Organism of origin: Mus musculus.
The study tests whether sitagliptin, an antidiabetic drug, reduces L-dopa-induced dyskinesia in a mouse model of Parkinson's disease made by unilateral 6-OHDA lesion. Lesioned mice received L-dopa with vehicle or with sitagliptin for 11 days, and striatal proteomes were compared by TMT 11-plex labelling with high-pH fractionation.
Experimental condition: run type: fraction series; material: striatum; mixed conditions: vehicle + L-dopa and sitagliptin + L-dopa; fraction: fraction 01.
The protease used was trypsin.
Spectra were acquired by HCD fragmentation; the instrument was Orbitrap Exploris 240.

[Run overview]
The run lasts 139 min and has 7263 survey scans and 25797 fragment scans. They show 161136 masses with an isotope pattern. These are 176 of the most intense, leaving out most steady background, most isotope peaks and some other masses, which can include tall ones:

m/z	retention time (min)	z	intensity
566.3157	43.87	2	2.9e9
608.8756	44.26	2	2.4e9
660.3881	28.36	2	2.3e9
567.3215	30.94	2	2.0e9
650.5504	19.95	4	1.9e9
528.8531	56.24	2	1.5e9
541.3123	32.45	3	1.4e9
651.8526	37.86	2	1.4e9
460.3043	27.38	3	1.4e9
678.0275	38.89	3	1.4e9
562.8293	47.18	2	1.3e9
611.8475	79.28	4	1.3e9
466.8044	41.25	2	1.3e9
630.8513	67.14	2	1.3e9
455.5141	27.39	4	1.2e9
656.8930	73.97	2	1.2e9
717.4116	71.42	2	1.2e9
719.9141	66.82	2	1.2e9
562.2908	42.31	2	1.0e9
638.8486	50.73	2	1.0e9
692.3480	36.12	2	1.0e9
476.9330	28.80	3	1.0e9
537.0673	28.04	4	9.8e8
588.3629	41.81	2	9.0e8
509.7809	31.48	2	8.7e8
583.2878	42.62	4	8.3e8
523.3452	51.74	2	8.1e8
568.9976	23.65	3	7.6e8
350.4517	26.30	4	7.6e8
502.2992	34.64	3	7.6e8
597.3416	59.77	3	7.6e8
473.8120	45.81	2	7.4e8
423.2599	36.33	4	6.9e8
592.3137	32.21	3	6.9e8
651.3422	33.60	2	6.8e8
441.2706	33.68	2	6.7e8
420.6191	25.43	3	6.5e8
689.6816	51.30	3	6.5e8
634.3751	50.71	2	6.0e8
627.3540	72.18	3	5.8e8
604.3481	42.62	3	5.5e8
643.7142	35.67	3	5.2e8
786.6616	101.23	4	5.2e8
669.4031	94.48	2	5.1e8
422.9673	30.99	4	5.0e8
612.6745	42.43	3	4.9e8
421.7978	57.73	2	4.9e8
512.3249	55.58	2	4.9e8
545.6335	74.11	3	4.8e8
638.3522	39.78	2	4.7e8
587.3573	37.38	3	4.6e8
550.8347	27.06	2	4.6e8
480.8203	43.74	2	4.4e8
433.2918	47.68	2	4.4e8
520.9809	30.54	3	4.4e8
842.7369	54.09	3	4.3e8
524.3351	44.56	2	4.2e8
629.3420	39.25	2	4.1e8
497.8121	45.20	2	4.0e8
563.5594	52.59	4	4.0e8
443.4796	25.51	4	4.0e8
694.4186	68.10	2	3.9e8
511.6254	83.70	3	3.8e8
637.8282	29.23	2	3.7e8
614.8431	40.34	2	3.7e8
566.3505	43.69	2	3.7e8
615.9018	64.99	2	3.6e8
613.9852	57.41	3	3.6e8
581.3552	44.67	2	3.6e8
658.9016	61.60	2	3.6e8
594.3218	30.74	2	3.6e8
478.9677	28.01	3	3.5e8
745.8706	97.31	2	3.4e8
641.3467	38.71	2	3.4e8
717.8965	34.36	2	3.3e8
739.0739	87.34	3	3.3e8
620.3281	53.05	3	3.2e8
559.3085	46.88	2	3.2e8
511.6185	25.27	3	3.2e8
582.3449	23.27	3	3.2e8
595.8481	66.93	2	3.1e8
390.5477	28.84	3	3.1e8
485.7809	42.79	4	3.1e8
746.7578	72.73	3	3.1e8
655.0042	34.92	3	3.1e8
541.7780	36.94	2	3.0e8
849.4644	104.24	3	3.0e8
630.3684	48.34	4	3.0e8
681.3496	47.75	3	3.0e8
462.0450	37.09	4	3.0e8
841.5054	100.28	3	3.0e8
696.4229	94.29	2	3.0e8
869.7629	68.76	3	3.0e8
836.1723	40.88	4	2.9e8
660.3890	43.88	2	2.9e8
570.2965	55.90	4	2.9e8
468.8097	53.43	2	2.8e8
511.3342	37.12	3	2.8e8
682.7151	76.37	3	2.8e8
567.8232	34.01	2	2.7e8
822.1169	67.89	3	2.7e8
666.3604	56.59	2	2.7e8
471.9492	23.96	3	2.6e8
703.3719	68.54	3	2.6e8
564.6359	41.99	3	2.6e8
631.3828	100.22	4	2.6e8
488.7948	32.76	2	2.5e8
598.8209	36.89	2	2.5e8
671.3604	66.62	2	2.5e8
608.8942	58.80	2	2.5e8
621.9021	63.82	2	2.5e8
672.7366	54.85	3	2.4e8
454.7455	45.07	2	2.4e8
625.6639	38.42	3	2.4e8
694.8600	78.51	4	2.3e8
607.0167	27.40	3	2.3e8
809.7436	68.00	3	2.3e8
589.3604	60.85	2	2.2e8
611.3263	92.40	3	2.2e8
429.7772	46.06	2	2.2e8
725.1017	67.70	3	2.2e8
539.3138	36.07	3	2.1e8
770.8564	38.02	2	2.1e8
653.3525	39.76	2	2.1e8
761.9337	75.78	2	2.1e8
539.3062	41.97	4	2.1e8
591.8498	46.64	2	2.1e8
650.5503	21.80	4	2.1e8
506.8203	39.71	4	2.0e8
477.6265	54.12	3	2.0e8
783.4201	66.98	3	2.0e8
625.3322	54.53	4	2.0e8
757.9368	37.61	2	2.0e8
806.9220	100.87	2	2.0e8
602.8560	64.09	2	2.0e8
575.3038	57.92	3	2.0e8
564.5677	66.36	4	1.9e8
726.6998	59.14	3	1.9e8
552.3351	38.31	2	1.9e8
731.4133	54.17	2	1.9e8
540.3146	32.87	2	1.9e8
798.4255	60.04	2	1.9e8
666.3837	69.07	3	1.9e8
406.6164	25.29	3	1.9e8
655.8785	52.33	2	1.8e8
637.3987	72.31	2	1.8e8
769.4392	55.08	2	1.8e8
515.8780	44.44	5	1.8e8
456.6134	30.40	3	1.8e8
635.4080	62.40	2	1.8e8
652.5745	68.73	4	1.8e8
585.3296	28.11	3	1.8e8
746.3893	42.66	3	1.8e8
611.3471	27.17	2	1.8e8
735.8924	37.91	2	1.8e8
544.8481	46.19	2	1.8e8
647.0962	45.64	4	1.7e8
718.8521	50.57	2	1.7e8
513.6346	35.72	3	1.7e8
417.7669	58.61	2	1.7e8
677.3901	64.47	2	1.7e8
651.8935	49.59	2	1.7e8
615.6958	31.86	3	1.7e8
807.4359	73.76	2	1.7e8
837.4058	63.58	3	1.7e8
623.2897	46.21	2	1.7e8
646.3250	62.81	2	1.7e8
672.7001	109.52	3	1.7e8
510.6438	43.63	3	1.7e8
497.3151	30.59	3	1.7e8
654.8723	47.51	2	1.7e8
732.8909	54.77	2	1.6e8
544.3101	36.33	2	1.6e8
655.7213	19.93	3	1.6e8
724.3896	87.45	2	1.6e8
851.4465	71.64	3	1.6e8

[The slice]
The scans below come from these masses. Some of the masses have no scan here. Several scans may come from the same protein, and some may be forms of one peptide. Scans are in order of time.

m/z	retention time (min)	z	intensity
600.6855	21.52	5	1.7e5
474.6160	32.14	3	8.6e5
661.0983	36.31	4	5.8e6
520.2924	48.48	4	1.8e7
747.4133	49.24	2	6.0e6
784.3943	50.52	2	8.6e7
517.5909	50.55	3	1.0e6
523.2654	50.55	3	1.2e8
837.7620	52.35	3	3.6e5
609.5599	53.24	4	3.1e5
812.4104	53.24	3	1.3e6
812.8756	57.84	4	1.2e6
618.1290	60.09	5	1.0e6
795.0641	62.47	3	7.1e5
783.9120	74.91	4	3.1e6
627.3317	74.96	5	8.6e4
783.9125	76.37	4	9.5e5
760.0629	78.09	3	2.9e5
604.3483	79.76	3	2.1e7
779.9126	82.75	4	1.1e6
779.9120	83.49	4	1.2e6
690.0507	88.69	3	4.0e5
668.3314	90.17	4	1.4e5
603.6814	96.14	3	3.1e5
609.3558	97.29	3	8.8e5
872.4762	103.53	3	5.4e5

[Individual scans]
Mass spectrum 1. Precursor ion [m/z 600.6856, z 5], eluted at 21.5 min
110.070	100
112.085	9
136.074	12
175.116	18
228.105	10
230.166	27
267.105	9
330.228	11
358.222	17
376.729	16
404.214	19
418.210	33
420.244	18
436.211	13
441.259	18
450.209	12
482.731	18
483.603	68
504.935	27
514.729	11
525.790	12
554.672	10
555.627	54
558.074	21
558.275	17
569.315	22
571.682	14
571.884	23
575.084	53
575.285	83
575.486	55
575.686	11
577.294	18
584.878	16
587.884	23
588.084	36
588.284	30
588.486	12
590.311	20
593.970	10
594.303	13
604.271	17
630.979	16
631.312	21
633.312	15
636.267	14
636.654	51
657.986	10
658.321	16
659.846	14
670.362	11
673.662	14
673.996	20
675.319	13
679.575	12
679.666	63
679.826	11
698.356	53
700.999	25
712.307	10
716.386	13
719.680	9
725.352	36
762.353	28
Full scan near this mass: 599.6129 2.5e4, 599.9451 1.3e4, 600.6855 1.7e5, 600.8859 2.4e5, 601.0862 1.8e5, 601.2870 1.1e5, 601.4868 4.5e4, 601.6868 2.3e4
Leading candidate: (+229.16)-QM(+15.99)QEHEQDSELREQM(+15.99)SGYK(+229.16)R 0.90
Explained peaks: 110.070 (immonium H) | 112.085 (immonium R-17) | 136.074 (immonium Y) | 175.116 (y1) | 230.166 (tag ion) | 330.228 (a1) | 358.222 (b1) | 376.729 (y4(2+)) | 420.244 (y5(2+)) | 441.259 (b2-64) | 450.209 (b5(2+)) | 504.935 (y10(3+)) | 514.729 (b6(2+)) | 569.315 (b3-64) | 587.884 (prec-64(5+)) | 588.084 (prec-64(5+)+i) | 588.284 (prec-64(5+)+2i) | 588.486 (prec-64(5+)+3i) | 633.312 (b3) | 636.267 (b8(2+)) | 657.986 (y14(3+)) | 658.321 (y14(3+)+i) | 698.356 (b4-64) | 700.999 (y15(3+)) | 762.353 (b4)

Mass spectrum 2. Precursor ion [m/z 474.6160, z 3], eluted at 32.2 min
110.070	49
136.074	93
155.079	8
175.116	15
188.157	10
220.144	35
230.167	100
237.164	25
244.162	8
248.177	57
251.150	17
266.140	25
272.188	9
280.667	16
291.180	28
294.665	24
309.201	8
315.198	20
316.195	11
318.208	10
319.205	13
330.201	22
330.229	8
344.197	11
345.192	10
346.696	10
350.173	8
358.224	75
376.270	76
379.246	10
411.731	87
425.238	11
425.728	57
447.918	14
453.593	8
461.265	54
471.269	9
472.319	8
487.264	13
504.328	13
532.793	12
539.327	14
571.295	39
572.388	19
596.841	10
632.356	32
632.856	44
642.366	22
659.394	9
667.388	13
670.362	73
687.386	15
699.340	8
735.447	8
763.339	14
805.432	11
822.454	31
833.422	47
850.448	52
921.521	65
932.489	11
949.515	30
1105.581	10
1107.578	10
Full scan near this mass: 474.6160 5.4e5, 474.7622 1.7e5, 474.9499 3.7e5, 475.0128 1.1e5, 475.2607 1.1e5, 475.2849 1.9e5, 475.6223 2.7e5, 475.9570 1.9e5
Leading candidate: (+229.16)-DRSVYVPK(+229.16) 0.99
Explained peaks: 136.074 (immonium Y) | 230.167 (tag ion) | 237.164 (y2(2+)) | 251.150 (b2(2+)) | 294.665 (b3(2+)) | 344.197 (b4(2+)) | 345.192 (b1) | 376.270 (y1) | 425.728 (b5(2+)) | 539.327 (y7(2+)) | 571.295 (b3-17) | 572.388 (y3) | 659.394 (a4) | 670.362 (b4-17) | 687.386 (b4) | 735.447 (y4) | 822.454 (a5) | 833.422 (b5-17) | 850.448 (b5) | 921.521 (a6) | 932.489 (b6-17) | 949.515 (b6)

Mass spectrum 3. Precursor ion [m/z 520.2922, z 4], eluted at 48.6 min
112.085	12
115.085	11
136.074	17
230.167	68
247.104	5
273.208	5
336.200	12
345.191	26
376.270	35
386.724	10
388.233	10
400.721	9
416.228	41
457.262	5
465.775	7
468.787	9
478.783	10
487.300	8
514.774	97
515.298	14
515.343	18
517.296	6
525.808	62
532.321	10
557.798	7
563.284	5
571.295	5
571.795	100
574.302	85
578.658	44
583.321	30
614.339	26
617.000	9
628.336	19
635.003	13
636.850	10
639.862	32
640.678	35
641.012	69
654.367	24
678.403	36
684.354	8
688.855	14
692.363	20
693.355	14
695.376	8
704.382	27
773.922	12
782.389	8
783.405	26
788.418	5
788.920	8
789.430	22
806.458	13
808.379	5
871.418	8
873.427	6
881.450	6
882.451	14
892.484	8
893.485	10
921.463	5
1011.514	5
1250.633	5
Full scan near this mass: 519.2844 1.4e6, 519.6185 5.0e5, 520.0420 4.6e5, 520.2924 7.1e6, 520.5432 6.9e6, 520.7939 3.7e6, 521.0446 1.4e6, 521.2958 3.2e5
Leading candidate: (+229.16)-DAVRELDNLQYRK(+229.16) 0.99
Explained peaks: 112.085 (immonium R-17) | 136.074 (immonium Y) | 230.167 (tag ion) | 336.200 (b4(2+)) | 345.191 (b1) | 376.270 (y1) | 388.233 (a2) | 400.721 (b5(2+)) | 416.228 (b2) | 457.262 (b6(2+)) | 468.787 (y5(2+)) | 487.300 (a3) | 514.774 (b7(2+)) | 515.298 (b3) | 515.343 (y2-17) | 517.296 (y6-17(2+)) | 525.808 (y6(2+)) | 563.284 (b8-17(2+)) | 571.795 (b8(2+)) | 578.658 (y12(3+)) | 583.321 (y7(2+)) | 628.336 (b9(2+)) | 639.862 (y8(2+)) | 654.367 (b4-17) | 678.403 (y3-17) | 692.363 (b10(2+)) | 695.376 (y9-18(2+)) | 704.382 (y9(2+)) | 773.922 (y10-17(2+)) | 783.405 (b5-17) | 806.458 (y4-17) | 1011.514 (b7-17)

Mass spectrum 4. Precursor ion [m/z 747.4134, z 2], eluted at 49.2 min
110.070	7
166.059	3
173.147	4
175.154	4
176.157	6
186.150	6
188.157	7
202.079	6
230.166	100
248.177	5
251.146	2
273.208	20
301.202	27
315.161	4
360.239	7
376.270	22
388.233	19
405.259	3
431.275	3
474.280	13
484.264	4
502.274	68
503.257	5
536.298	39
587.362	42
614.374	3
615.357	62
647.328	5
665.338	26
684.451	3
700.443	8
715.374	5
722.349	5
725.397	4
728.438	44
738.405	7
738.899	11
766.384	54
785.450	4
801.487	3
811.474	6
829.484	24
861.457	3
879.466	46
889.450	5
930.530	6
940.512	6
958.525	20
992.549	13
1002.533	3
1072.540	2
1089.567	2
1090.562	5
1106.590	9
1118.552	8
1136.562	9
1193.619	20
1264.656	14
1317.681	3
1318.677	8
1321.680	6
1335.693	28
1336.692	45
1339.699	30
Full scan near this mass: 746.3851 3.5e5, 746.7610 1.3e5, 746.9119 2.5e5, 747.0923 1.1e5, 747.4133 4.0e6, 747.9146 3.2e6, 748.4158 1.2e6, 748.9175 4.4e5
Leading candidate: (+229.16)-ASNILTEC(+57.02)K(+229.16) 0.99
Explained peaks: 202.079 (int. SN) | 230.166 (tag ion) | 273.208 (a1) | 301.202 (b1) | 315.161 (int. SNI) | 360.239 (a2) | 376.270 (y1) | 388.233 (b2) | 474.280 (a3) | 484.264 (b3-18) | 502.274 (b3) | 536.298 (y2) | 587.362 (a4) | 615.357 (b4) | 647.328 (y3-18) | 665.338 (y3) | 700.443 (a5) | 728.438 (b5) | 738.405 (prec-18(2+)) | 738.899 (prec-17(2+)) | 766.384 (y4) | 801.487 (a6) | 811.474 (b6-18) | 829.484 (b6) | 861.457 (y5-18) | 879.466 (y5) | 930.530 (a7) | 940.512 (b7-18) | 958.525 (b7) | 992.549 (y6) | 1089.567 (y7-17) | 1090.562 (a8) | 1106.590 (y7) | 1118.552 (b8) | 1193.619 (y8)

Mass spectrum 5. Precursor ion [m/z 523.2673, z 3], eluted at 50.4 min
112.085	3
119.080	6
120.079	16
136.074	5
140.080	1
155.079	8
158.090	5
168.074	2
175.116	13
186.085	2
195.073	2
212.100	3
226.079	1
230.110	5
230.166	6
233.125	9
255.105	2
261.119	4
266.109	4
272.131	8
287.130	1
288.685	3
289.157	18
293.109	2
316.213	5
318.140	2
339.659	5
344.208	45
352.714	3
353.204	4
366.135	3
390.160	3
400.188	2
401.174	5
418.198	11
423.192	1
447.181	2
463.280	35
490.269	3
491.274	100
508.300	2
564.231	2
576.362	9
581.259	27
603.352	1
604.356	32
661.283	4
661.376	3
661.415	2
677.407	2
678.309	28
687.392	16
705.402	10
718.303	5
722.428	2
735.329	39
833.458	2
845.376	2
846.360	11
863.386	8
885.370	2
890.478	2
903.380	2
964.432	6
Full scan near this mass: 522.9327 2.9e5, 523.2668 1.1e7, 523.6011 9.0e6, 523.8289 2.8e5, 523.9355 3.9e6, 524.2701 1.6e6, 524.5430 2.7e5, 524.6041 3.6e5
Leading candidate: (+229.16)-NFITQGPYENR 0.99
Explained peaks: 112.085 (immonium R-17) | 120.079 (immonium F) | 136.074 (immonium Y) | 155.079 (int. GP) | 158.090 (y1-17) | 175.116 (y1) | 186.085 (int. QG) | 212.100 (int. TQ-18) | 230.110 (int. TQ) | 230.166 (tag ion) | 233.125 (int. PY-28) | 261.119 (int. PY) | 272.131 (y2-17) | 287.130 (int. TQG) | 289.157 (y2) | 293.109 (int. YE) | 316.213 (a1) | 318.140 (int. GPY) | 339.659 (y5(2+)) | 344.208 (b1) | 390.160 (int. PYE) | 400.188 (y3-18) | 401.174 (y3-17) | 418.198 (y3) | 423.192 (y7-18(2+)) | 447.181 (int. GPYE) | 463.280 (a2) | 491.274 (b2) | 564.231 (y4-17) | 576.362 (a3) | 581.259 (y4) | 604.356 (b3) | 661.283 (y5-17) | 677.407 (a4) | 678.309 (y5) | 687.392 (b4-18) | 705.402 (b4) | 718.303 (y6-17) | 735.329 (y6) | 833.458 (b5) | 845.376 (y7-18) | 846.360 (y7-17) | 863.386 (y7) | 890.478 (b6) | 964.432 (y8)

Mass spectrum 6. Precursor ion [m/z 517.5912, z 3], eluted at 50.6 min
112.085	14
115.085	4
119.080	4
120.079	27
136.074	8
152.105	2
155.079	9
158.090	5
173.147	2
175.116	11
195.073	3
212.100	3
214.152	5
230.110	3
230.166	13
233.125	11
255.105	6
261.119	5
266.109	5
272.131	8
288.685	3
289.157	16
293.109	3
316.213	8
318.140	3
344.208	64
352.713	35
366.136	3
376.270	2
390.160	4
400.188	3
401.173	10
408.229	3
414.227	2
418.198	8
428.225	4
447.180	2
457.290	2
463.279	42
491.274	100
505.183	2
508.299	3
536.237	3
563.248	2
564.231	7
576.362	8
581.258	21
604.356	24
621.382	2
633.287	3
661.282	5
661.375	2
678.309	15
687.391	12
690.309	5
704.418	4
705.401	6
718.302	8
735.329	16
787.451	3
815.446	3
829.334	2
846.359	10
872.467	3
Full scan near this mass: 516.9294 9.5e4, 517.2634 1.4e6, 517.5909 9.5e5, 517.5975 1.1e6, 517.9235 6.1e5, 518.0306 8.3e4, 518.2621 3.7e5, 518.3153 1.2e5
Leading candidate: unassigned

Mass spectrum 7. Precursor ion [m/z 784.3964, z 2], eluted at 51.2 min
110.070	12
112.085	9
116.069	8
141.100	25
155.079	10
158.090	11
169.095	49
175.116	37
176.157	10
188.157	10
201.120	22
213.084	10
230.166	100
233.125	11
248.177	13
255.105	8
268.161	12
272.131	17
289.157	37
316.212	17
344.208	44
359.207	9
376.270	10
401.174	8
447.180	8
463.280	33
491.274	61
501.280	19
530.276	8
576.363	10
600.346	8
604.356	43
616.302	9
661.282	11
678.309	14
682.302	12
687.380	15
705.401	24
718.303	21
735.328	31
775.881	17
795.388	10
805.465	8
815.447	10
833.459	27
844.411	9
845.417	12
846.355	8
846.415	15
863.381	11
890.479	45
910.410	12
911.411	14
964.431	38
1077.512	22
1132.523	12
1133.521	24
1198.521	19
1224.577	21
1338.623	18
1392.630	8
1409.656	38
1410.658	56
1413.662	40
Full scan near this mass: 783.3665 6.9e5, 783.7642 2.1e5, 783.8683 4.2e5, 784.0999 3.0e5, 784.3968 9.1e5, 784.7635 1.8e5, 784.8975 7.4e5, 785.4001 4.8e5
The same neutral mass as scan 5, in a different charge state. The peaks in common include that scan's b5, b6, y1, y2, y5, y6, y7 and y8.
Leading candidate: (+229.16)-NFITQGPYENR 0.99
Explained peaks: 112.085 (immonium R-17) | 155.079 (int. GP) | 158.090 (y1-17) | 175.116 (y1) | 230.166 (tag ion) | 272.131 (y2-17) | 289.157 (y2) | 316.212 (a1) | 344.208 (b1) | 401.174 (y3-17) | 447.180 (int. GPYE) | 463.280 (a2) | 491.274 (b2) | 576.363 (a3) | 604.356 (b3) | 661.282 (y5-17) | 678.309 (y5) | 705.401 (b4) | 718.303 (y6-17) | 735.328 (y6) | 775.881 (prec-17(2+)) | 805.465 (a5) | 815.447 (b5-18) | 833.459 (b5) | 846.355 (y7-17) | 863.381 (y7) | 890.479 (b6) | 964.431 (y8) | 1077.512 (y9) | 1224.577 (y10)

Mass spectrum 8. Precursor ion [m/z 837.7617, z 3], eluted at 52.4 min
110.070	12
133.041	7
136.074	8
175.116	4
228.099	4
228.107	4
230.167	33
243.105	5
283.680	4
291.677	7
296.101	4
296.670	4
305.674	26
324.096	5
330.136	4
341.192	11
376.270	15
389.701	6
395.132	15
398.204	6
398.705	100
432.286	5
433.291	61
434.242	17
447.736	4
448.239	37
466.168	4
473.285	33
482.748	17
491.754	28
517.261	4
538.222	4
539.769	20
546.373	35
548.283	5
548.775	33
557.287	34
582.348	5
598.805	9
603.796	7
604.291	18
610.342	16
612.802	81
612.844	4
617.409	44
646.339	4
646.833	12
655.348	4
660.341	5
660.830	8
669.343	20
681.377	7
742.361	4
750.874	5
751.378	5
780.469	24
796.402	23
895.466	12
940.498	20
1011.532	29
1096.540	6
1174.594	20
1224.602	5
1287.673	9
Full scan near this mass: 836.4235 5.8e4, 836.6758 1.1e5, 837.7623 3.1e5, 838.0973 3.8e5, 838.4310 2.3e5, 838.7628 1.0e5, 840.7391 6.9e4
Leading candidate: (+229.16)-KDHADVSNQLYAC(+57.02)YAIGK(+229.16) 0.50; alternatively K(+229.16)DHADVSNQLYAC(+57.02)YAIGK(+229.16) 0.50
The fragments leave the site open.
Explained peaks under the best match: 110.070 (immonium H) | 133.041 (immonium C(cam)) | 136.074 (immonium Y) | 230.167 (tag ion) | 243.105 (int. NQ) | 296.101 (int. C(+57.02)Y-28) | 296.670 (b3-18(2+)) | 305.674 (b3(2+)) | 324.096 (int. C(+57.02)Y) | 330.136 (int. SNQ) | 341.192 (b4(2+)) | 376.270 (y1) | 389.701 (b5-18(2+)) | 395.132 (int. YAC(+57.02)) | 398.705 (b5(2+)) | 433.291 (y2) | 448.239 (b6(2+)) | 466.168 (int. AC(+57.02)YA) | 473.285 (b2) | 482.748 (b7-18(2+)) | 491.754 (b7(2+)) | 539.769 (b8-18(2+)) | 546.373 (y3) | 548.775 (b8(2+)) | 582.348 (a3) | 603.796 (b9-18(2+)) | 604.291 (b9-17(2+)) | 610.342 (b3) | 612.802 (b9(2+)) | 617.409 (y4) | 660.341 (b10-18(2+)) | 660.830 (b10-17(2+)) | 669.343 (b10(2+)) | 681.377 (b4) | 742.361 (b11-17(2+)) | 750.874 (b11(2+)) | 751.378 (b11(2+)+i) | 780.469 (y5) | 796.402 (b5) | 895.466 (b6) | 940.498 (y6) | 1011.532 (y7) | 1096.540 (b8) | 1174.594 (y8) | 1224.602 (b9) | 1287.673 (y9)

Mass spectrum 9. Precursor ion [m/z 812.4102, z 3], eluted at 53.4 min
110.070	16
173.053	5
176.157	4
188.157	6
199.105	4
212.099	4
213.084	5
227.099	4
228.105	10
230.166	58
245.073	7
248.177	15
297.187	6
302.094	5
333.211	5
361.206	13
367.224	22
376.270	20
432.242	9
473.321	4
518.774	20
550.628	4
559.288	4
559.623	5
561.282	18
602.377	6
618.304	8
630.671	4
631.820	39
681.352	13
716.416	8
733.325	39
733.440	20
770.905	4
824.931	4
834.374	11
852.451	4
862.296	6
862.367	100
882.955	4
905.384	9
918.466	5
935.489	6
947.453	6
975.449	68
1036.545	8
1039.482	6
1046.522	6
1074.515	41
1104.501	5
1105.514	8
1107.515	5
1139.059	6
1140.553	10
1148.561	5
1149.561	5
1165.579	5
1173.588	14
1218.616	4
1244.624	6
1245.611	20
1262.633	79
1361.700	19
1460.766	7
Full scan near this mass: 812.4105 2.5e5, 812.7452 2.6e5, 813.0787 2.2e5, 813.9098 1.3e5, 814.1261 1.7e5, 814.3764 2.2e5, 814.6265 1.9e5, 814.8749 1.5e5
Leading candidate: (+229.16)-MAEGDELVVPETSDNSRK(+229.16) 0.99
Explained peaks: 173.053 (int. GD) | 199.105 (int. PE-28) | 227.099 (int. PE) | 230.166 (tag ion) | 245.073 (int. DE) | 302.094 (int. EGD) | 333.211 (a1) | 361.206 (b1) | 367.224 (y4(2+)) | 376.270 (y1) | 432.242 (b2) | 518.774 (y7(2+)) | 561.282 (b3) | 602.377 (y3-17) | 618.304 (b4) | 631.820 (y9(2+)) | 681.352 (y10(2+)) | 716.416 (y4-17) | 733.325 (b5) | 733.440 (y4) | 834.374 (a6) | 862.367 (b6) | 918.466 (y6-17) | 935.489 (y6) | 947.453 (a7) | 975.449 (b7) | 1036.545 (y7) | 1046.522 (a8) | 1074.515 (b8) | 1148.561 (y8-17) | 1149.561 (y8-17+i) | 1165.579 (y8) | 1173.588 (b9) | 1244.624 (y9-18) | 1245.611 (y9-17) | 1262.633 (y9) | 1361.700 (y10) | 1460.766 (y11)

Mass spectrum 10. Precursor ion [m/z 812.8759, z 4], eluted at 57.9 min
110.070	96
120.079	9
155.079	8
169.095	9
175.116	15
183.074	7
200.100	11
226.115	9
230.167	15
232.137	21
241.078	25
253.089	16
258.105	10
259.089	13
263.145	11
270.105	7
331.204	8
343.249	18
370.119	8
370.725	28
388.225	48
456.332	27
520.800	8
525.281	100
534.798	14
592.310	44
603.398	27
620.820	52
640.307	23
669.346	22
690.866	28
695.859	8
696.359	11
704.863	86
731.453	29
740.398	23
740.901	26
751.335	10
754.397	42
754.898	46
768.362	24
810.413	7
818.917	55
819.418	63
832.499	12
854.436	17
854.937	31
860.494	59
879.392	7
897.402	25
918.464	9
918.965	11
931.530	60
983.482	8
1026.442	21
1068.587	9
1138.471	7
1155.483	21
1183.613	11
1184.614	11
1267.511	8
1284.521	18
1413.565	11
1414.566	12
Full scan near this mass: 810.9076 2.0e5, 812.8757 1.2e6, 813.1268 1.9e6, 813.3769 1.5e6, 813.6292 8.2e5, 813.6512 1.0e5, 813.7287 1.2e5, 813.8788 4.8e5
Leading candidate: (+229.16)-LLFQEAHN(+0.98)GPAVEAQEEEEEQDHGVGR 0.99
Explained peaks: 110.070 (immonium H) | 120.079 (immonium F) | 155.079 (int. GP) | 169.095 (int. PA) | 175.116 (y1) | 200.100 (int. AQ) | 226.115 (int. GPA) | 230.167 (tag ion) | 232.137 (y2) | 241.078 (int. EE-18) | 253.089 (int. HN(+0.98)) | 258.105 (int. QE) | 259.089 (int. EE) | 263.145 (y5(2+)) | 270.105 (int. N(+0.98)GP) | 331.204 (y3) | 343.249 (b1) | 388.225 (y4) | 456.332 (b2) | 525.281 (y5) | 534.798 (b7(2+)) | 592.310 (b8(2+)) | 603.398 (b3) | 620.820 (b9(2+)) | 640.307 (y6) | 669.346 (b10(2+)) | 695.859 (b11-18(2+)) | 696.359 (b11-18(2+)+i) | 704.863 (b11(2+)) | 731.453 (b4) | 751.335 (y7-17) | 754.397 (b12(2+)) | 754.898 (b12(2+)+i) | 768.362 (y7) | 818.917 (b13(2+)) | 819.418 (b13(2+)+i) | 832.499 (a5) | 854.436 (b14(2+)) | 854.937 (b14(2+)+i) | 860.494 (b5) | 879.392 (y8-18) | 897.402 (y8) | 918.464 (b15(2+)) | 918.965 (b15(2+)+i) | 931.530 (b6) | 1026.442 (y9) | 1068.587 (b7) | 1155.483 (y10) | 1183.613 (b8) | 1184.614 (b8+i) | 1284.521 (y11) | 1413.565 (y12) | 1414.566 (y12+i)

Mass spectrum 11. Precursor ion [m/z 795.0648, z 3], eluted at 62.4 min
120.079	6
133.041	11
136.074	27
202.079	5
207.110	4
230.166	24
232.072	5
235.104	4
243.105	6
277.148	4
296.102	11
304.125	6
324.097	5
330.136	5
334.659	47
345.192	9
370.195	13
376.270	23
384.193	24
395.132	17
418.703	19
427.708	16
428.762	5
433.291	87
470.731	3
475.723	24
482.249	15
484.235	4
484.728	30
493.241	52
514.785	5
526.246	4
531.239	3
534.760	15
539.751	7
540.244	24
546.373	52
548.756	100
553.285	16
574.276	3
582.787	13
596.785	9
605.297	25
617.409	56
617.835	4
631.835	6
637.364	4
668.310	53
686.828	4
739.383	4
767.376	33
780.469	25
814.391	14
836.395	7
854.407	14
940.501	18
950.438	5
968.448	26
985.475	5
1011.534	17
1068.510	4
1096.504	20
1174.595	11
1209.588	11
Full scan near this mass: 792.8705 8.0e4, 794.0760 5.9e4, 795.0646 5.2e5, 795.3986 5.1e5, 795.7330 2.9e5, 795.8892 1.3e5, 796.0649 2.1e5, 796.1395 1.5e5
Leading candidate: (+229.16)-DHADVSNQLYAC(+57.02)YAIGK(+229.16) 0.99
Explained peaks: 133.041 (immonium C(cam)) | 136.074 (immonium Y) | 202.079 (int. SN) | 207.110 (int. YA-28) | 230.166 (tag ion) | 232.072 (int. AC(+57.02)) | 235.104 (int. YA) | 243.105 (int. NQ) | 277.148 (b3(2+)) | 296.102 (int. C(+57.02)Y-28) | 324.097 (int. C(+57.02)Y) | 330.136 (int. SNQ) | 334.659 (b4(2+)) | 345.192 (b1) | 376.270 (y1) | 384.193 (b5(2+)) | 395.132 (int. YAC(+57.02)) | 418.703 (b6-18(2+)) | 427.708 (b6(2+)) | 433.291 (y2) | 475.723 (b7-18(2+)) | 482.249 (b2) | 484.728 (b7(2+)) | 539.751 (b8-18(2+)) | 540.244 (b8-17(2+)) | 546.373 (y3) | 548.756 (b8(2+)) | 553.285 (b3) | 596.785 (b9-17(2+)) | 605.297 (b9(2+)) | 617.409 (y4) | 668.310 (b4) | 686.828 (b10(2+)) | 739.383 (a5) | 767.376 (b5) | 780.469 (y5) | 836.395 (b6-18) | 854.407 (b6) | 940.501 (y6) | 950.438 (b7-18) | 968.448 (b7) | 1011.534 (y7) | 1068.510 (a8) | 1096.504 (b8) | 1174.595 (y8) | 1209.588 (b9)

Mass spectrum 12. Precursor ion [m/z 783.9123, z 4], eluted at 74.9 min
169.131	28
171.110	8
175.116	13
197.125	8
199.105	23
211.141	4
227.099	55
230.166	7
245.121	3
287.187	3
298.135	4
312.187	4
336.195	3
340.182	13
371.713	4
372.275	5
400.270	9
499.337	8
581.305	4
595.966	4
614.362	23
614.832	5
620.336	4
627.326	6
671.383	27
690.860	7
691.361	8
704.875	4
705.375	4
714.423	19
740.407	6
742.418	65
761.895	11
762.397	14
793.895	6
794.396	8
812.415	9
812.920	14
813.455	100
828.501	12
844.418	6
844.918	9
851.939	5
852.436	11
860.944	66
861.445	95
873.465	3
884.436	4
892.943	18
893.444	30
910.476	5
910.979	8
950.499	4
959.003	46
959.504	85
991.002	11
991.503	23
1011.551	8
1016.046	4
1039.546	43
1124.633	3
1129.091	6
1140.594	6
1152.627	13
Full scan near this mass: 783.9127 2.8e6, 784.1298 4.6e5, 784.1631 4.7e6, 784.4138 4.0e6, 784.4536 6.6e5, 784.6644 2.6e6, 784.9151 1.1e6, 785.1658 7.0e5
Leading candidate: (+229.16)-GIVN(+0.98)GAAPELPVPTGGPM(+15.99)AGAREQALAVSR 0.95
Explained peaks: 175.116 (y1) | 230.166 (tag ion) | 245.121 (y2-17) | 287.187 (b1) | 298.135 (int. APE) | 340.182 (int. PEL) | 372.275 (a2) | 400.270 (b2) | 499.337 (b3) | 614.362 (b4) | 614.832 (y12(2+)) | 671.383 (b5) | 714.423 (a6) | 742.418 (b6) | 761.895 (y16-64(2+)) | 762.397 (y16-64(2+)+i) | 793.895 (y16(2+)) | 794.396 (y16(2+)+i) | 812.415 (y17-64(2+)) | 812.920 (y17-64(2+)+i) | 813.455 (b7) | 844.418 (y17(2+)) | 844.918 (y17(2+)+i) | 860.944 (y18-64(2+)) | 861.445 (y18-64(2+)+i) | 873.465 (y8) | 884.436 (y18-17(2+)) | 892.943 (y18(2+)) | 893.444 (y18(2+)+i) | 959.003 (y20-64(2+)) | 959.504 (y20-64(2+)+i) | 991.002 (y20(2+)) | 991.503 (y20(2+)+i) | 1011.551 (y9-18) | 1039.546 (b9) | 1124.633 (a10) | 1140.594 (y11-17) | 1152.627 (b10)

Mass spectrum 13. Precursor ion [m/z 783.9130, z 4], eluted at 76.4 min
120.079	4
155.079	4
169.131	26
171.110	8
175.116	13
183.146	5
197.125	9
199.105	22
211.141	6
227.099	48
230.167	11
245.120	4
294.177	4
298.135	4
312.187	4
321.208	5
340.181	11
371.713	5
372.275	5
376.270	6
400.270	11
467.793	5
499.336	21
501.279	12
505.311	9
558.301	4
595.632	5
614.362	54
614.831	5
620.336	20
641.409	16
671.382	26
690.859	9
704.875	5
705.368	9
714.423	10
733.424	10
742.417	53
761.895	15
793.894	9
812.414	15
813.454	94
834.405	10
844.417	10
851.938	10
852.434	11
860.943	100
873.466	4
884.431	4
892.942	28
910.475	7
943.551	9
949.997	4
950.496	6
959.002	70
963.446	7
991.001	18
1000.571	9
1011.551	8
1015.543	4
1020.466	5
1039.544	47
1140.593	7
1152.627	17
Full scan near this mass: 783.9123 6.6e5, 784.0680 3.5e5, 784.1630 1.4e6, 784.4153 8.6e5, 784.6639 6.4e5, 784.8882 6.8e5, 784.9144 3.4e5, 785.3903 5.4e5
The same precursor as scan 12, but 2 min later. The peaks in common include scan 12's b10, y1, y8, y12(2+), y16(2+), y17(2+), y18(2+) and y20(2+).
Leading candidate: (+229.16)-GIVN(+0.98)GAAPELPVPTGGPM(+15.99)AGAREQALAVSR 0.85
Explained peaks: 155.079 (int. GP) | 169.131 (int. PV-28) | 171.110 (int. AV) | 175.116 (y1) | 183.146 (int. LP-28) | 197.125 (int. PV) | 199.105 (int. PT) | 211.141 (int. LP) | 227.099 (int. PE) | 230.167 (tag ion) | 245.120 (y2-17) | 294.177 (int. PVP) | 298.135 (int. APE) | 340.181 (int. PEL) | 372.275 (a2) | 400.270 (b2) | 499.336 (b3) | 595.632 (y18(3+)) | 614.362 (b4) | 614.831 (y12(2+)) | 671.382 (b5) | 714.423 (a6) | 742.417 (b6) | 761.895 (y16-64(2+)) | 793.894 (y16(2+)) | 812.414 (y17-64(2+)) | 813.454 (b7) | 844.417 (y17(2+)) | 860.943 (y18-64(2+)) | 873.466 (y8) | 884.431 (y18-17(2+)) | 892.942 (y18(2+)) | 959.002 (y20-64(2+)) | 991.001 (y20(2+)) | 1011.551 (y9-18) | 1039.544 (b9) | 1140.593 (y11-17) | 1152.627 (b10)

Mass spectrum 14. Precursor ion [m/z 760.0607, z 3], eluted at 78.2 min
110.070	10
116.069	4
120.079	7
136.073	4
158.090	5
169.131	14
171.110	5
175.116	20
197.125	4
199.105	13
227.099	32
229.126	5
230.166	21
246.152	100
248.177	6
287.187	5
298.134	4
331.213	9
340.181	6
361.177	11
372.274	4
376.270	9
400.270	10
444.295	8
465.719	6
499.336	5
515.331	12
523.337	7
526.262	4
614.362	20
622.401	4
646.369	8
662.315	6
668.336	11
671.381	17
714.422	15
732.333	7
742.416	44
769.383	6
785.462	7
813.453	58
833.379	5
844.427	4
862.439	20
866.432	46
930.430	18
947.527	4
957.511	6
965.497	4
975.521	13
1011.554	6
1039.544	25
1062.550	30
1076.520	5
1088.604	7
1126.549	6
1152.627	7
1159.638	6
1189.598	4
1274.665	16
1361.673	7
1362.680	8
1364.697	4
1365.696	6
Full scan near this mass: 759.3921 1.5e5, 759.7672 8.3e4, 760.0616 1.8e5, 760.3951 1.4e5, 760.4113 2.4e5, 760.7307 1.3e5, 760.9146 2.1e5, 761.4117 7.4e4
Against scan 12, this peptide measures about 854.46 Da lighter. The peaks in common include that scan's b3, b4, b5, b6, b7, b9, b10 and y1. Moved by the same mass, divided by the ion's charge: scan 12's y18(2+) to 465.719 (y10(2+) here).
Leading candidate: (+229.16)-GIVN(+0.98)GAAPELPVPTGGPM(+15.99)AGAR 0.98
Explained peaks: 158.090 (y1-17) | 169.131 (int. PV-28) | 171.110 (int. PT-28) | 175.116 (y1) | 197.125 (int. PV) | 199.105 (int. PT) | 227.099 (int. PE) | 229.126 (y2-17) | 230.166 (tag ion) | 246.152 (y2) | 287.187 (b1) | 298.134 (int. APE) | 340.181 (int. PEL) | 372.274 (a2) | 400.270 (b2) | 465.719 (y10(2+)) | 499.336 (b3) | 614.362 (b4) | 668.336 (y8-64) | 671.381 (b5) | 714.422 (a6) | 732.333 (y8) | 742.416 (b6) | 769.383 (y9-64) | 785.462 (a7) | 813.453 (b7) | 833.379 (y9) | 866.432 (y10-64) | 930.430 (y10) | 965.497 (y11-64) | 1011.554 (a9) | 1039.544 (b9) | 1062.550 (y12-64) | 1126.549 (y12) | 1152.627 (b10)

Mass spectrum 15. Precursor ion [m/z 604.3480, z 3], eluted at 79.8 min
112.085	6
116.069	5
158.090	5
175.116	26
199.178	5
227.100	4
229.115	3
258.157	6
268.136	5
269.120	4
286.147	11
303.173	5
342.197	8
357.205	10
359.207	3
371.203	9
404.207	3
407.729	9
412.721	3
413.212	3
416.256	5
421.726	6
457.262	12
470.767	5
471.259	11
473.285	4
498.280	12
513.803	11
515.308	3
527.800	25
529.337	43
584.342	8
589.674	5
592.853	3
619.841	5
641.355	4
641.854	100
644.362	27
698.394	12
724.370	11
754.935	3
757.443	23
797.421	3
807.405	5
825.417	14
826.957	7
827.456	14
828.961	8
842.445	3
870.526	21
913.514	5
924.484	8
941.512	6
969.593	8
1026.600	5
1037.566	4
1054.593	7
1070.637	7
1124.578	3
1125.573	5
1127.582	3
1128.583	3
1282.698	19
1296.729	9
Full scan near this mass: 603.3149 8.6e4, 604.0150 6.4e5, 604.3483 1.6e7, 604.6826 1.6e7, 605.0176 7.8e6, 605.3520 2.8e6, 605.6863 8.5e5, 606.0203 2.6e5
Leading candidate: (+229.16)-ERPETVLIDLIQR 0.99
Explained peaks: 112.085 (immonium R-17) | 158.090 (y1-17) | 175.116 (y1) | 227.100 (int. PE) | 229.115 (int. ID) | 258.157 (b2(2+)) | 286.147 (y2-17) | 303.173 (y2) | 342.197 (int. LID) | 359.207 (b1) | 371.203 (b4(2+)) | 412.721 (b5-18(2+)) | 413.212 (b5-17(2+)) | 416.256 (y3) | 421.726 (b5(2+)) | 471.259 (b6(2+)) | 498.280 (b2-17) | 515.308 (b2) | 527.800 (b7(2+)) | 529.337 (y4) | 584.342 (b8(2+)) | 641.854 (b9(2+)) | 644.362 (y5) | 698.394 (b10(2+)) | 724.370 (b4-17) | 754.935 (b11(2+)) | 757.443 (y6) | 825.417 (b5-17) | 842.445 (b5) | 870.526 (y7) | 913.514 (a6) | 924.484 (b6-17) | 941.512 (b6) | 969.593 (y8) | 1026.600 (a7) | 1037.566 (b7-17) | 1054.593 (b7) | 1070.637 (y9) | 1282.698 (b9) | 1296.729 (y11)

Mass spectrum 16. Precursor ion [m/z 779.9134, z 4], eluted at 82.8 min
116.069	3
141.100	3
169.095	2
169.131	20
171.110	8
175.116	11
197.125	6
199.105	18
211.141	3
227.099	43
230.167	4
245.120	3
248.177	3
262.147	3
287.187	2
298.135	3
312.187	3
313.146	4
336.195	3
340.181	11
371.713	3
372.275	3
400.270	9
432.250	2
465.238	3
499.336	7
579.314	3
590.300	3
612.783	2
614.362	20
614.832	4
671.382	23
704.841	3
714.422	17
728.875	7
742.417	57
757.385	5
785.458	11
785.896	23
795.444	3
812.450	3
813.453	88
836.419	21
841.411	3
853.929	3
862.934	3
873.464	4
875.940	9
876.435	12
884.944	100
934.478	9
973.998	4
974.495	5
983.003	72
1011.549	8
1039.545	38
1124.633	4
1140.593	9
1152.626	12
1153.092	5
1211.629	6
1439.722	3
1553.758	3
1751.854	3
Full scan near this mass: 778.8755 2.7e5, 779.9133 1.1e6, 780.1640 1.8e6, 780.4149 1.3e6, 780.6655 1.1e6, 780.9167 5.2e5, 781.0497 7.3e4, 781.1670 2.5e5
Relative to scan 12, this peptide measures about 16.00 Da lighter. The peaks in common include scan 12's b5, b6, b7, b9, b10, y1, y8 and y12(2+). Shifted by that mass, divided by the ion's charge: scan 12's y16(2+) to 785.896, y17(2+) to 836.419, y18(2+) to 884.944, y20(2+) to 983.003.
Leading candidate: (+229.16)-GIVN(+0.98)GAAPELPVPTGGPMAGAREQALAVSR 0.99
Explained peaks: 141.100 (int. AP-28) | 169.095 (int. AP) | 169.131 (int. PV-28) | 171.110 (int. AV) | 175.116 (y1) | 197.125 (int. PV) | 199.105 (int. PT) | 211.141 (int. LP) | 227.099 (int. PE) | 230.167 (tag ion) | 245.120 (y2-17) | 262.147 (y2) | 287.187 (b1) | 298.135 (int. APE) | 313.146 (int. PTGG) | 340.181 (int. PEL) | 372.275 (a2) | 400.270 (b2) | 432.250 (y4) | 499.336 (b3) | 579.314 (y11(2+)) | 590.300 (y18(3+)) | 614.362 (b4) | 614.832 (y12(2+)) | 671.382 (b5) | 714.422 (a6) | 728.875 (y14(2+)) | 742.417 (b6) | 757.385 (y15(2+)) | 785.458 (a7) | 785.896 (y16(2+)) | 795.444 (b7-18) | 813.453 (b7) | 836.419 (y17(2+)) | 873.464 (y8) | 875.940 (y18-18(2+)) | 876.435 (y18-17(2+)) | 884.944 (y18(2+)) | 934.478 (y19(2+)) | 973.998 (y20-18(2+)) | 974.495 (y20-17(2+)) | 983.003 (y20(2+)) | 1011.549 (y9-18) | 1039.545 (b9) | 1124.633 (a10) | 1140.593 (y11-17) | 1152.626 (b10) | 1211.629 (y12-17) | 1439.722 (y14-17) | 1553.758 (y16-17) | 1751.854 (y18-17)

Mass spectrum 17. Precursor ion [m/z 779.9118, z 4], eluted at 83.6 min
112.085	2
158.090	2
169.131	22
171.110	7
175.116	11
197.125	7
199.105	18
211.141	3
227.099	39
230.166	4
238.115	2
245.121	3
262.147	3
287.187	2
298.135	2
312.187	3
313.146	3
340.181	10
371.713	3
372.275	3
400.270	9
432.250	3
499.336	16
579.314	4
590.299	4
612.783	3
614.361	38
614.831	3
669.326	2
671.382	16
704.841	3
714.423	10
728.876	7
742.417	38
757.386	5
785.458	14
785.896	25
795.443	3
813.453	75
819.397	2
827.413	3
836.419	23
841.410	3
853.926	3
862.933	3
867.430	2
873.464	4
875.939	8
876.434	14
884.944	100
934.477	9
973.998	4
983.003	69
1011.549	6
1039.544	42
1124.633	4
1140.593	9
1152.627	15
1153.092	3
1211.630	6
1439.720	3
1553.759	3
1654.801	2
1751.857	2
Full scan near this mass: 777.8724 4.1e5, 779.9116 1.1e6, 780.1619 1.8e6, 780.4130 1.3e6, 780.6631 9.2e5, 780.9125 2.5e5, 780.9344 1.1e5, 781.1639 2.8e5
The same precursor as scan 16. Recurring here: scan 16's y14(2+), y15(2+), y16(2+), y17(2+), y18(2+), y18(3+), y19(2+) and y20(2+).
Leading candidate: (+229.16)-GIVN(+0.98)GAAPELPVPTGGPMAGAREQALAVSR 0.99
Explained peaks: 112.085 (immonium R-17) | 158.090 (y1-17) | 169.131 (int. PV-28) | 171.110 (int. AV) | 175.116 (y1) | 197.125 (int. PV) | 199.105 (int. PT) | 211.141 (int. LP) | 227.099 (int. PE) | 230.166 (tag ion) | 245.121 (y2-17) | 262.147 (y2) | 287.187 (b1) | 298.135 (int. APE) | 313.146 (int. PTGG) | 340.181 (int. PEL) | 372.275 (a2) | 400.270 (b2) | 432.250 (y4) | 499.336 (b3) | 579.314 (y11(2+)) | 590.299 (y18(3+)) | 614.361 (b4) | 614.831 (y12(2+)) | 671.382 (b5) | 714.423 (a6) | 728.876 (y14(2+)) | 742.417 (b6) | 757.386 (y15(2+)) | 785.458 (a7) | 785.896 (y16(2+)) | 795.443 (b7-18) | 813.453 (b7) | 827.413 (y17-18(2+)) | 836.419 (y17(2+)) | 873.464 (y8) | 875.939 (y18-18(2+)) | 876.434 (y18-17(2+)) | 884.944 (y18(2+)) | 934.477 (y19(2+)) | 973.998 (y20-18(2+)) | 983.003 (y20(2+)) | 1011.549 (y9-18) | 1039.544 (b9) | 1124.633 (a10) | 1140.593 (y11-17) | 1152.627 (b10) | 1211.630 (y12-17) | 1439.720 (y14-17) | 1553.759 (y16-17) | 1654.801 (y17-17) | 1751.857 (y18-17)

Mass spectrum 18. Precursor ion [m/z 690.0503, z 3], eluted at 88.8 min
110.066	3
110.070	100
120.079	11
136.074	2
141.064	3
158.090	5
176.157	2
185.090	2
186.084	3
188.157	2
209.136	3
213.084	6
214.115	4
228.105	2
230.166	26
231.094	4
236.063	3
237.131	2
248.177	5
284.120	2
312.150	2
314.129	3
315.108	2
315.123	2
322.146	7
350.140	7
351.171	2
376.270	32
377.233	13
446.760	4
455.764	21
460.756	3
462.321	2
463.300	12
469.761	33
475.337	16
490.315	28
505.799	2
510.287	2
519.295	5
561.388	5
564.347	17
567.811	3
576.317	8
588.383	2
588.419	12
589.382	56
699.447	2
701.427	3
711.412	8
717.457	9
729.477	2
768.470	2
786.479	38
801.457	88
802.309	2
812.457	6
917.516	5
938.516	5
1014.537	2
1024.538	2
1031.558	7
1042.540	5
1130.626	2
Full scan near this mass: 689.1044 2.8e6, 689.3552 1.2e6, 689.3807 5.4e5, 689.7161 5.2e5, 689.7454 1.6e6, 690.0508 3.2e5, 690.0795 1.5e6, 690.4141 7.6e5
Leading candidate: (+229.16)-FLVPDHVNMS(-18.01)ELVK(+229.16) 0.85
Explained peaks: 110.070 (immonium H) | 120.079 (immonium F) | 185.090 (int. PD-28) | 209.136 (int. HV-28) | 213.084 (int. PD) | 214.115 (int. VN) | 230.166 (tag ion) | 237.131 (int. HV) | 312.150 (int. VPD) | 315.108 (int. NMS(-18.01)) | 350.140 (int. PDH) | 351.171 (int. HVN) | 376.270 (y1) | 377.233 (b1) | 460.756 (b6-18(2+)) | 462.321 (a2) | 469.761 (b6(2+)) | 475.337 (y2) | 490.315 (b2) | 510.287 (b7-18(2+)) | 519.295 (b7(2+)) | 561.388 (a3) | 576.317 (b8(2+)) | 588.419 (y3) | 589.382 (b3) | 699.447 (y4-18) | 717.457 (y4) | 768.470 (y5-18) | 786.479 (y5) | 801.457 (b5) | 917.516 (y6) | 938.516 (b6) | 1014.537 (y7-17) | 1031.558 (y7) | 1130.626 (y8)

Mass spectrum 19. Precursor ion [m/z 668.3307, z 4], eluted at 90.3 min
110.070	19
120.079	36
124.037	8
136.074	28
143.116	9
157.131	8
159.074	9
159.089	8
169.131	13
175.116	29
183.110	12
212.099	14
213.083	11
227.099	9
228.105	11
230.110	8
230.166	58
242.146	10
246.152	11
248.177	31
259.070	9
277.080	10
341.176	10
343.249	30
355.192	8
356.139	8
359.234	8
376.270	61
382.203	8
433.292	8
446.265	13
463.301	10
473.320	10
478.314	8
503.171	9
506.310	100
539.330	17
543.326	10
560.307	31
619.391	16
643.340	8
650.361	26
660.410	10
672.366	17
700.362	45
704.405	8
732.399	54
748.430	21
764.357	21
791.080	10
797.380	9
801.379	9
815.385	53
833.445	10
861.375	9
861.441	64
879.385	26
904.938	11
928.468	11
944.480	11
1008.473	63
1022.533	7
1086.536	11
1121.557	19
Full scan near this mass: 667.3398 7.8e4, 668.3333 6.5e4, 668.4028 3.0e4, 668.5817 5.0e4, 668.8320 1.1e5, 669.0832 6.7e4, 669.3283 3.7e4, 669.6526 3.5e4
Leading candidate: (+229.16)-IYPEEM(+15.99)IQTGISAIDGM(+15.99)NSIAR 0.99
Explained peaks: 136.074 (immonium Y) | 159.074 (int. TG) | 175.116 (y1) | 212.099 (int. QT-18) | 227.099 (int. PE) | 230.110 (int. QT) | 230.166 (tag ion) | 242.146 (int. IQ) | 246.152 (y2) | 259.070 (int. EM(+15.99)-18) | 277.080 (int. EM(+15.99)) | 343.249 (b1) | 356.139 (int. PEE) | 359.234 (y3) | 446.265 (y4) | 478.314 (a2) | 503.171 (int. PEEM(+15.99)) | 506.310 (b2) | 560.307 (y5) | 643.340 (y6-64) | 700.362 (y7-64) | 704.405 (a4) | 732.399 (b4) | 764.357 (y7) | 815.385 (y8-64) | 833.445 (a5) | 861.375 (y8-18) | 861.441 (b5) | 879.385 (y8) | 928.468 (y9-64) | 944.480 (b6-64) | 1008.473 (b6) | 1086.536 (y11-64) | 1121.557 (b7)

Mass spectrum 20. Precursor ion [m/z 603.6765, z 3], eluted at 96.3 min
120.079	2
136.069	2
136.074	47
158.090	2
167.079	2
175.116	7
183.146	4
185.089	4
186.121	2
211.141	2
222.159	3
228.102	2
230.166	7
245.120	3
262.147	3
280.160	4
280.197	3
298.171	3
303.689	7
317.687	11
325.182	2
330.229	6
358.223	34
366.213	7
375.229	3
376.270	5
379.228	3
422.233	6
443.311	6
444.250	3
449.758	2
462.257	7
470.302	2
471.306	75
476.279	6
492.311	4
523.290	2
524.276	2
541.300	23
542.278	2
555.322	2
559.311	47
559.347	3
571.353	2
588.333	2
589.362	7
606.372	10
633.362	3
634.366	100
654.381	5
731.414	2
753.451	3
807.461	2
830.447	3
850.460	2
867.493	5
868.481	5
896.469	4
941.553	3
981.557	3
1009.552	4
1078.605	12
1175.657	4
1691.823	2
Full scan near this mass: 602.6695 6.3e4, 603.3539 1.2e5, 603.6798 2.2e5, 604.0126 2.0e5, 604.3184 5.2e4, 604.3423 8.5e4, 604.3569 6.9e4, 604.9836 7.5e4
Leading candidate: (+229.16)-QIYPPIN(-17.03)VLPSLSR 0.75
Explained peaks: 136.074 (immonium Y) | 158.090 (y1-17) | 167.079 (int. PS-18) | 175.116 (y1) | 183.146 (int. PI-28) | 185.089 (int. PS) | 211.141 (int. PI) | 230.166 (tag ion) | 245.120 (y2-17) | 262.147 (y2) | 280.160 (y5(2+)) | 298.171 (int. LPS) | 330.229 (a1) | 358.223 (b1) | 375.229 (y3) | 443.311 (a2) | 444.250 (y4-18) | 462.257 (y4) | 471.306 (b2) | 541.300 (y5-18) | 559.311 (y5) | 588.333 (y11(2+)) | 606.372 (a3) | 634.366 (b3) | 654.381 (y6-18) | 731.414 (b4) | 753.451 (y7-18) | 850.460 (y8-18) | 868.481 (y8) | 941.553 (b6) | 981.557 (y9) | 1078.605 (y10) | 1175.657 (y11)

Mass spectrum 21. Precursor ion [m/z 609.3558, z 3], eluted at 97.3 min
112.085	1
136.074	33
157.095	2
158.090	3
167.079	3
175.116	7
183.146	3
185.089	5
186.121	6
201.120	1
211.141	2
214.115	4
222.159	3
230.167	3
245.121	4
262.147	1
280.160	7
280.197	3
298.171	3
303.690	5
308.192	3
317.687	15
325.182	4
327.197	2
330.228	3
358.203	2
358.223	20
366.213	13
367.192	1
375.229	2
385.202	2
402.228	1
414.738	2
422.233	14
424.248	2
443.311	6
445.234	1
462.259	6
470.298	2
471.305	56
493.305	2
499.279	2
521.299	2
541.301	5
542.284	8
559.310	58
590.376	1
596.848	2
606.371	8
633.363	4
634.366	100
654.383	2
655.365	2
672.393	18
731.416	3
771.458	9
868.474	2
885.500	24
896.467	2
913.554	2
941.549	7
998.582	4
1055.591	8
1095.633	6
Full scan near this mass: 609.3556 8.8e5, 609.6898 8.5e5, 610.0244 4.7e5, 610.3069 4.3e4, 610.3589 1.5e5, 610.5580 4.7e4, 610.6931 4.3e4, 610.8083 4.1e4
Leading candidate: (+229.16)-QIYPPINVLPSLSR 0.99
Explained peaks: 112.085 (immonium R-17) | 136.074 (immonium Y) | 157.095 (int. PS-28) | 158.090 (y1-17) | 167.079 (int. PS-18) | 175.116 (y1) | 183.146 (int. PI-28) | 185.089 (int. PS) | 186.121 (int. NV-28) | 201.120 (int. SL) | 211.141 (int. PI) | 214.115 (int. NV) | 230.167 (tag ion) | 245.121 (y2-17) | 262.147 (y2) | 280.160 (y5(2+)) | 298.171 (int. LPS) | 308.192 (int. PPI) | 325.182 (int. PIN) | 327.197 (int. INV) | 330.228 (a1) | 358.203 (y3-17) | 358.223 (b1) | 375.229 (y3) | 385.202 (int. PSLS) | 422.233 (int. PPIN) | 424.248 (int. PINV) | 443.311 (a2) | 445.234 (y4-17) | 462.259 (y4) | 471.305 (b2) | 521.299 (int. PPINV) | 541.301 (y5-18) | 542.284 (y5-17) | 559.310 (y5) | 596.848 (y11(2+)) | 606.371 (a3) | 634.366 (b3) | 654.383 (y6-18) | 655.365 (y6-17) | 672.393 (y6) | 731.416 (b4) | 771.458 (y7) | 868.474 (y8-17) | 885.500 (y8) | 913.554 (a6) | 941.549 (b6) | 998.582 (y9) | 1055.591 (b7) | 1095.633 (y10)

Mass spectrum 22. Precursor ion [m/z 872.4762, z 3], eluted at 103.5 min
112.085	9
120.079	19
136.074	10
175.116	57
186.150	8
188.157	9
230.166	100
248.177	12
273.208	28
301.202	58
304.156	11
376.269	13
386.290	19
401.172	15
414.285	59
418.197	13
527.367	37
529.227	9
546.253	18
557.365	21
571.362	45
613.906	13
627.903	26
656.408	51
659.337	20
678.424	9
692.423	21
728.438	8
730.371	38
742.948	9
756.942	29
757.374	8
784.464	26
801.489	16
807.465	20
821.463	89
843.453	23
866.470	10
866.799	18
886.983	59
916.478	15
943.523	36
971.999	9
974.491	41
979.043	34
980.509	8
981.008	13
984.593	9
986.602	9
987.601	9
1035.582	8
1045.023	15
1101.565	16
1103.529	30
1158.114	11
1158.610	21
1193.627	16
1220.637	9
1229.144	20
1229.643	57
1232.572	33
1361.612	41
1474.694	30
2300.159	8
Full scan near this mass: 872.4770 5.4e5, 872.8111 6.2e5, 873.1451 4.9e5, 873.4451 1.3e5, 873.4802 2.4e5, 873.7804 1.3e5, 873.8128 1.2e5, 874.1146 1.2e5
Leading candidate: (+229.16)-ALLEQK(+229.16)IEEEMLALQNER 0.99
Explained peaks: 112.085 (immonium R-17) | 175.116 (y1) | 230.166 (tag ion) | 273.208 (a1) | 301.202 (b1) | 304.156 (y2) | 386.290 (a2) | 401.172 (y3-17) | 414.285 (b2) | 418.197 (y3) | 527.367 (b3) | 529.227 (y4-17) | 546.253 (y4) | 571.362 (b6(2+)) | 627.903 (b7(2+)) | 656.408 (b4) | 659.337 (y5) | 692.423 (b8(2+)) | 728.438 (int. LEQK(+229.16)) | 730.371 (y6) | 756.942 (b9(2+)) | 784.464 (b5) | 821.463 (b10(2+)) | 843.453 (y7) | 866.470 (prec-18(3+)) | 866.799 (prec-17(3+)) | 886.983 (b11(2+)) | 916.478 (y13(2+)) | 943.523 (b12(2+)) | 971.999 (y14-17(2+)) | 974.491 (y8) | 979.043 (b13(2+)) | 980.509 (y14(2+)) | 981.008 (y14(2+)+i) | 1035.582 (b14(2+)) | 1045.023 (y15(2+)) | 1101.565 (y16(2+)) | 1103.529 (y9) | 1158.114 (y17(2+)) | 1158.610 (y17(2+)+i) | 1232.572 (y10) | 1361.612 (y11) | 1474.694 (y12)

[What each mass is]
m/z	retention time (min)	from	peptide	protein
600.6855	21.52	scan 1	(+229.16)-QM(+15.99)QEHEQDSELREQM(+15.99)SGYK(+229.16)R	Taok1
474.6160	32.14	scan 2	(+229.16)-DRSVYVPK(+229.16)	Cdc42bpa
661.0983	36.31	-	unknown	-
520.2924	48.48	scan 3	(+229.16)-DAVRELDNLQYRK(+229.16)	Taok1 (or a close relative)
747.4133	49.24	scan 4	(+229.16)-ASNILTEC(+57.02)K(+229.16)	Cdc42bpa
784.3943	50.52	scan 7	(+229.16)-NFITQGPYENR	Atp6v1b2 (or a close relative)
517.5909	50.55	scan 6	unknown	-
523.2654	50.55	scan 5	(+229.16)-NFITQGPYENR	Atp6v1b2 (or a close relative)
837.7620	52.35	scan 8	(+229.16)-KDHADVSNQLYAC(+57.02)YAIGK(+229.16) (site uncertain)	Atp6v1b2
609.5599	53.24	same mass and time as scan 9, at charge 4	(+229.16)-MAEGDELVVPETSDNSRK(+229.16)	Cdc42bpa
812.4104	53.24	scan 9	(+229.16)-MAEGDELVVPETSDNSRK(+229.16)	Cdc42bpa
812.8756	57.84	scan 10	(+229.16)-LLFQEAHN(+0.98)GPAVEAQEEEEEQDHGVGR	Taok1
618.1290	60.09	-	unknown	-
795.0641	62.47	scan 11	(+229.16)-DHADVSNQLYAC(+57.02)YAIGK(+229.16)	Atp6v1b2
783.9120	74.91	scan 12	(+229.16)-GIVN(+0.98)GAAPELPVPTGGPM(+15.99)AGAREQALAVSR	Atp6v1b2
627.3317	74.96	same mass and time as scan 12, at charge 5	(+229.16)-GIVN(+0.98)GAAPELPVPTGGPM(+15.99)AGAREQALAVSR	Atp6v1b2
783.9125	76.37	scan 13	(+229.16)-GIVN(+0.98)GAAPELPVPTGGPM(+15.99)AGAREQALAVSR	Atp6v1b2
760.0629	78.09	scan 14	(+229.16)-GIVN(+0.98)GAAPELPVPTGGPM(+15.99)AGAR	Atp6v1b2
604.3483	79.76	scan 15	(+229.16)-ERPETVLIDLIQR	Taok1
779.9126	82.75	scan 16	(+229.16)-GIVN(+0.98)GAAPELPVPTGGPMAGAREQALAVSR	Atp6v1b2
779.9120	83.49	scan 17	(+229.16)-GIVN(+0.98)GAAPELPVPTGGPMAGAREQALAVSR	Atp6v1b2
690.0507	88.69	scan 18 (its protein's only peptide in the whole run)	(+229.16)-FLVPDHVNMS(-18.01)ELVK(+229.16)	Map1lc3a (rests on one peptide)
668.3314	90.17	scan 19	(+229.16)-IYPEEM(+15.99)IQTGISAIDGM(+15.99)NSIAR	Atp6v1b2
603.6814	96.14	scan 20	(+229.16)-QIYPPIN(-17.03)VLPSLSR (uncertain)	Atp6v1b2, if the peptide is right
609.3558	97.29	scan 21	(+229.16)-QIYPPINVLPSLSR	Atp6v1b2
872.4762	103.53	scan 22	(+229.16)-ALLEQK(+229.16)IEEEMLALQNER	Taok1

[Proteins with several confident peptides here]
- Scans 1, 3, 10, 15 and 22: 5 peptides of Serine/threonine-protein kinase TAO1 (Taok1, Q5F2E8). These scans cover residues 284-296, 299-311, 315-341, 450-469 and 843-860 of its 1001 residues. 1 of the peptides could also come from a close relative.
- Scans 2, 4 and 9: 3 peptides of Serine/threonine-protein kinase MRCK alpha (Cdc42bpa, Q3UU96). These scans cover residues 905-913, 1197-1204 and 1502-1519 of its 1719 residues.
- Scans 5, 7, 8, 11, 12, 13, 14, 16, 17, 19 and 21: 7 peptides of V-type proton ATPase subunit B, brain isoform (Atp6v1b2, P62814). These scans cover residues 8-37, 164-185, 387-400, 413-430 and 461-471 of its 511 residues. 1 of the peptides could also come from a close relative. Scan 20 may belong here too.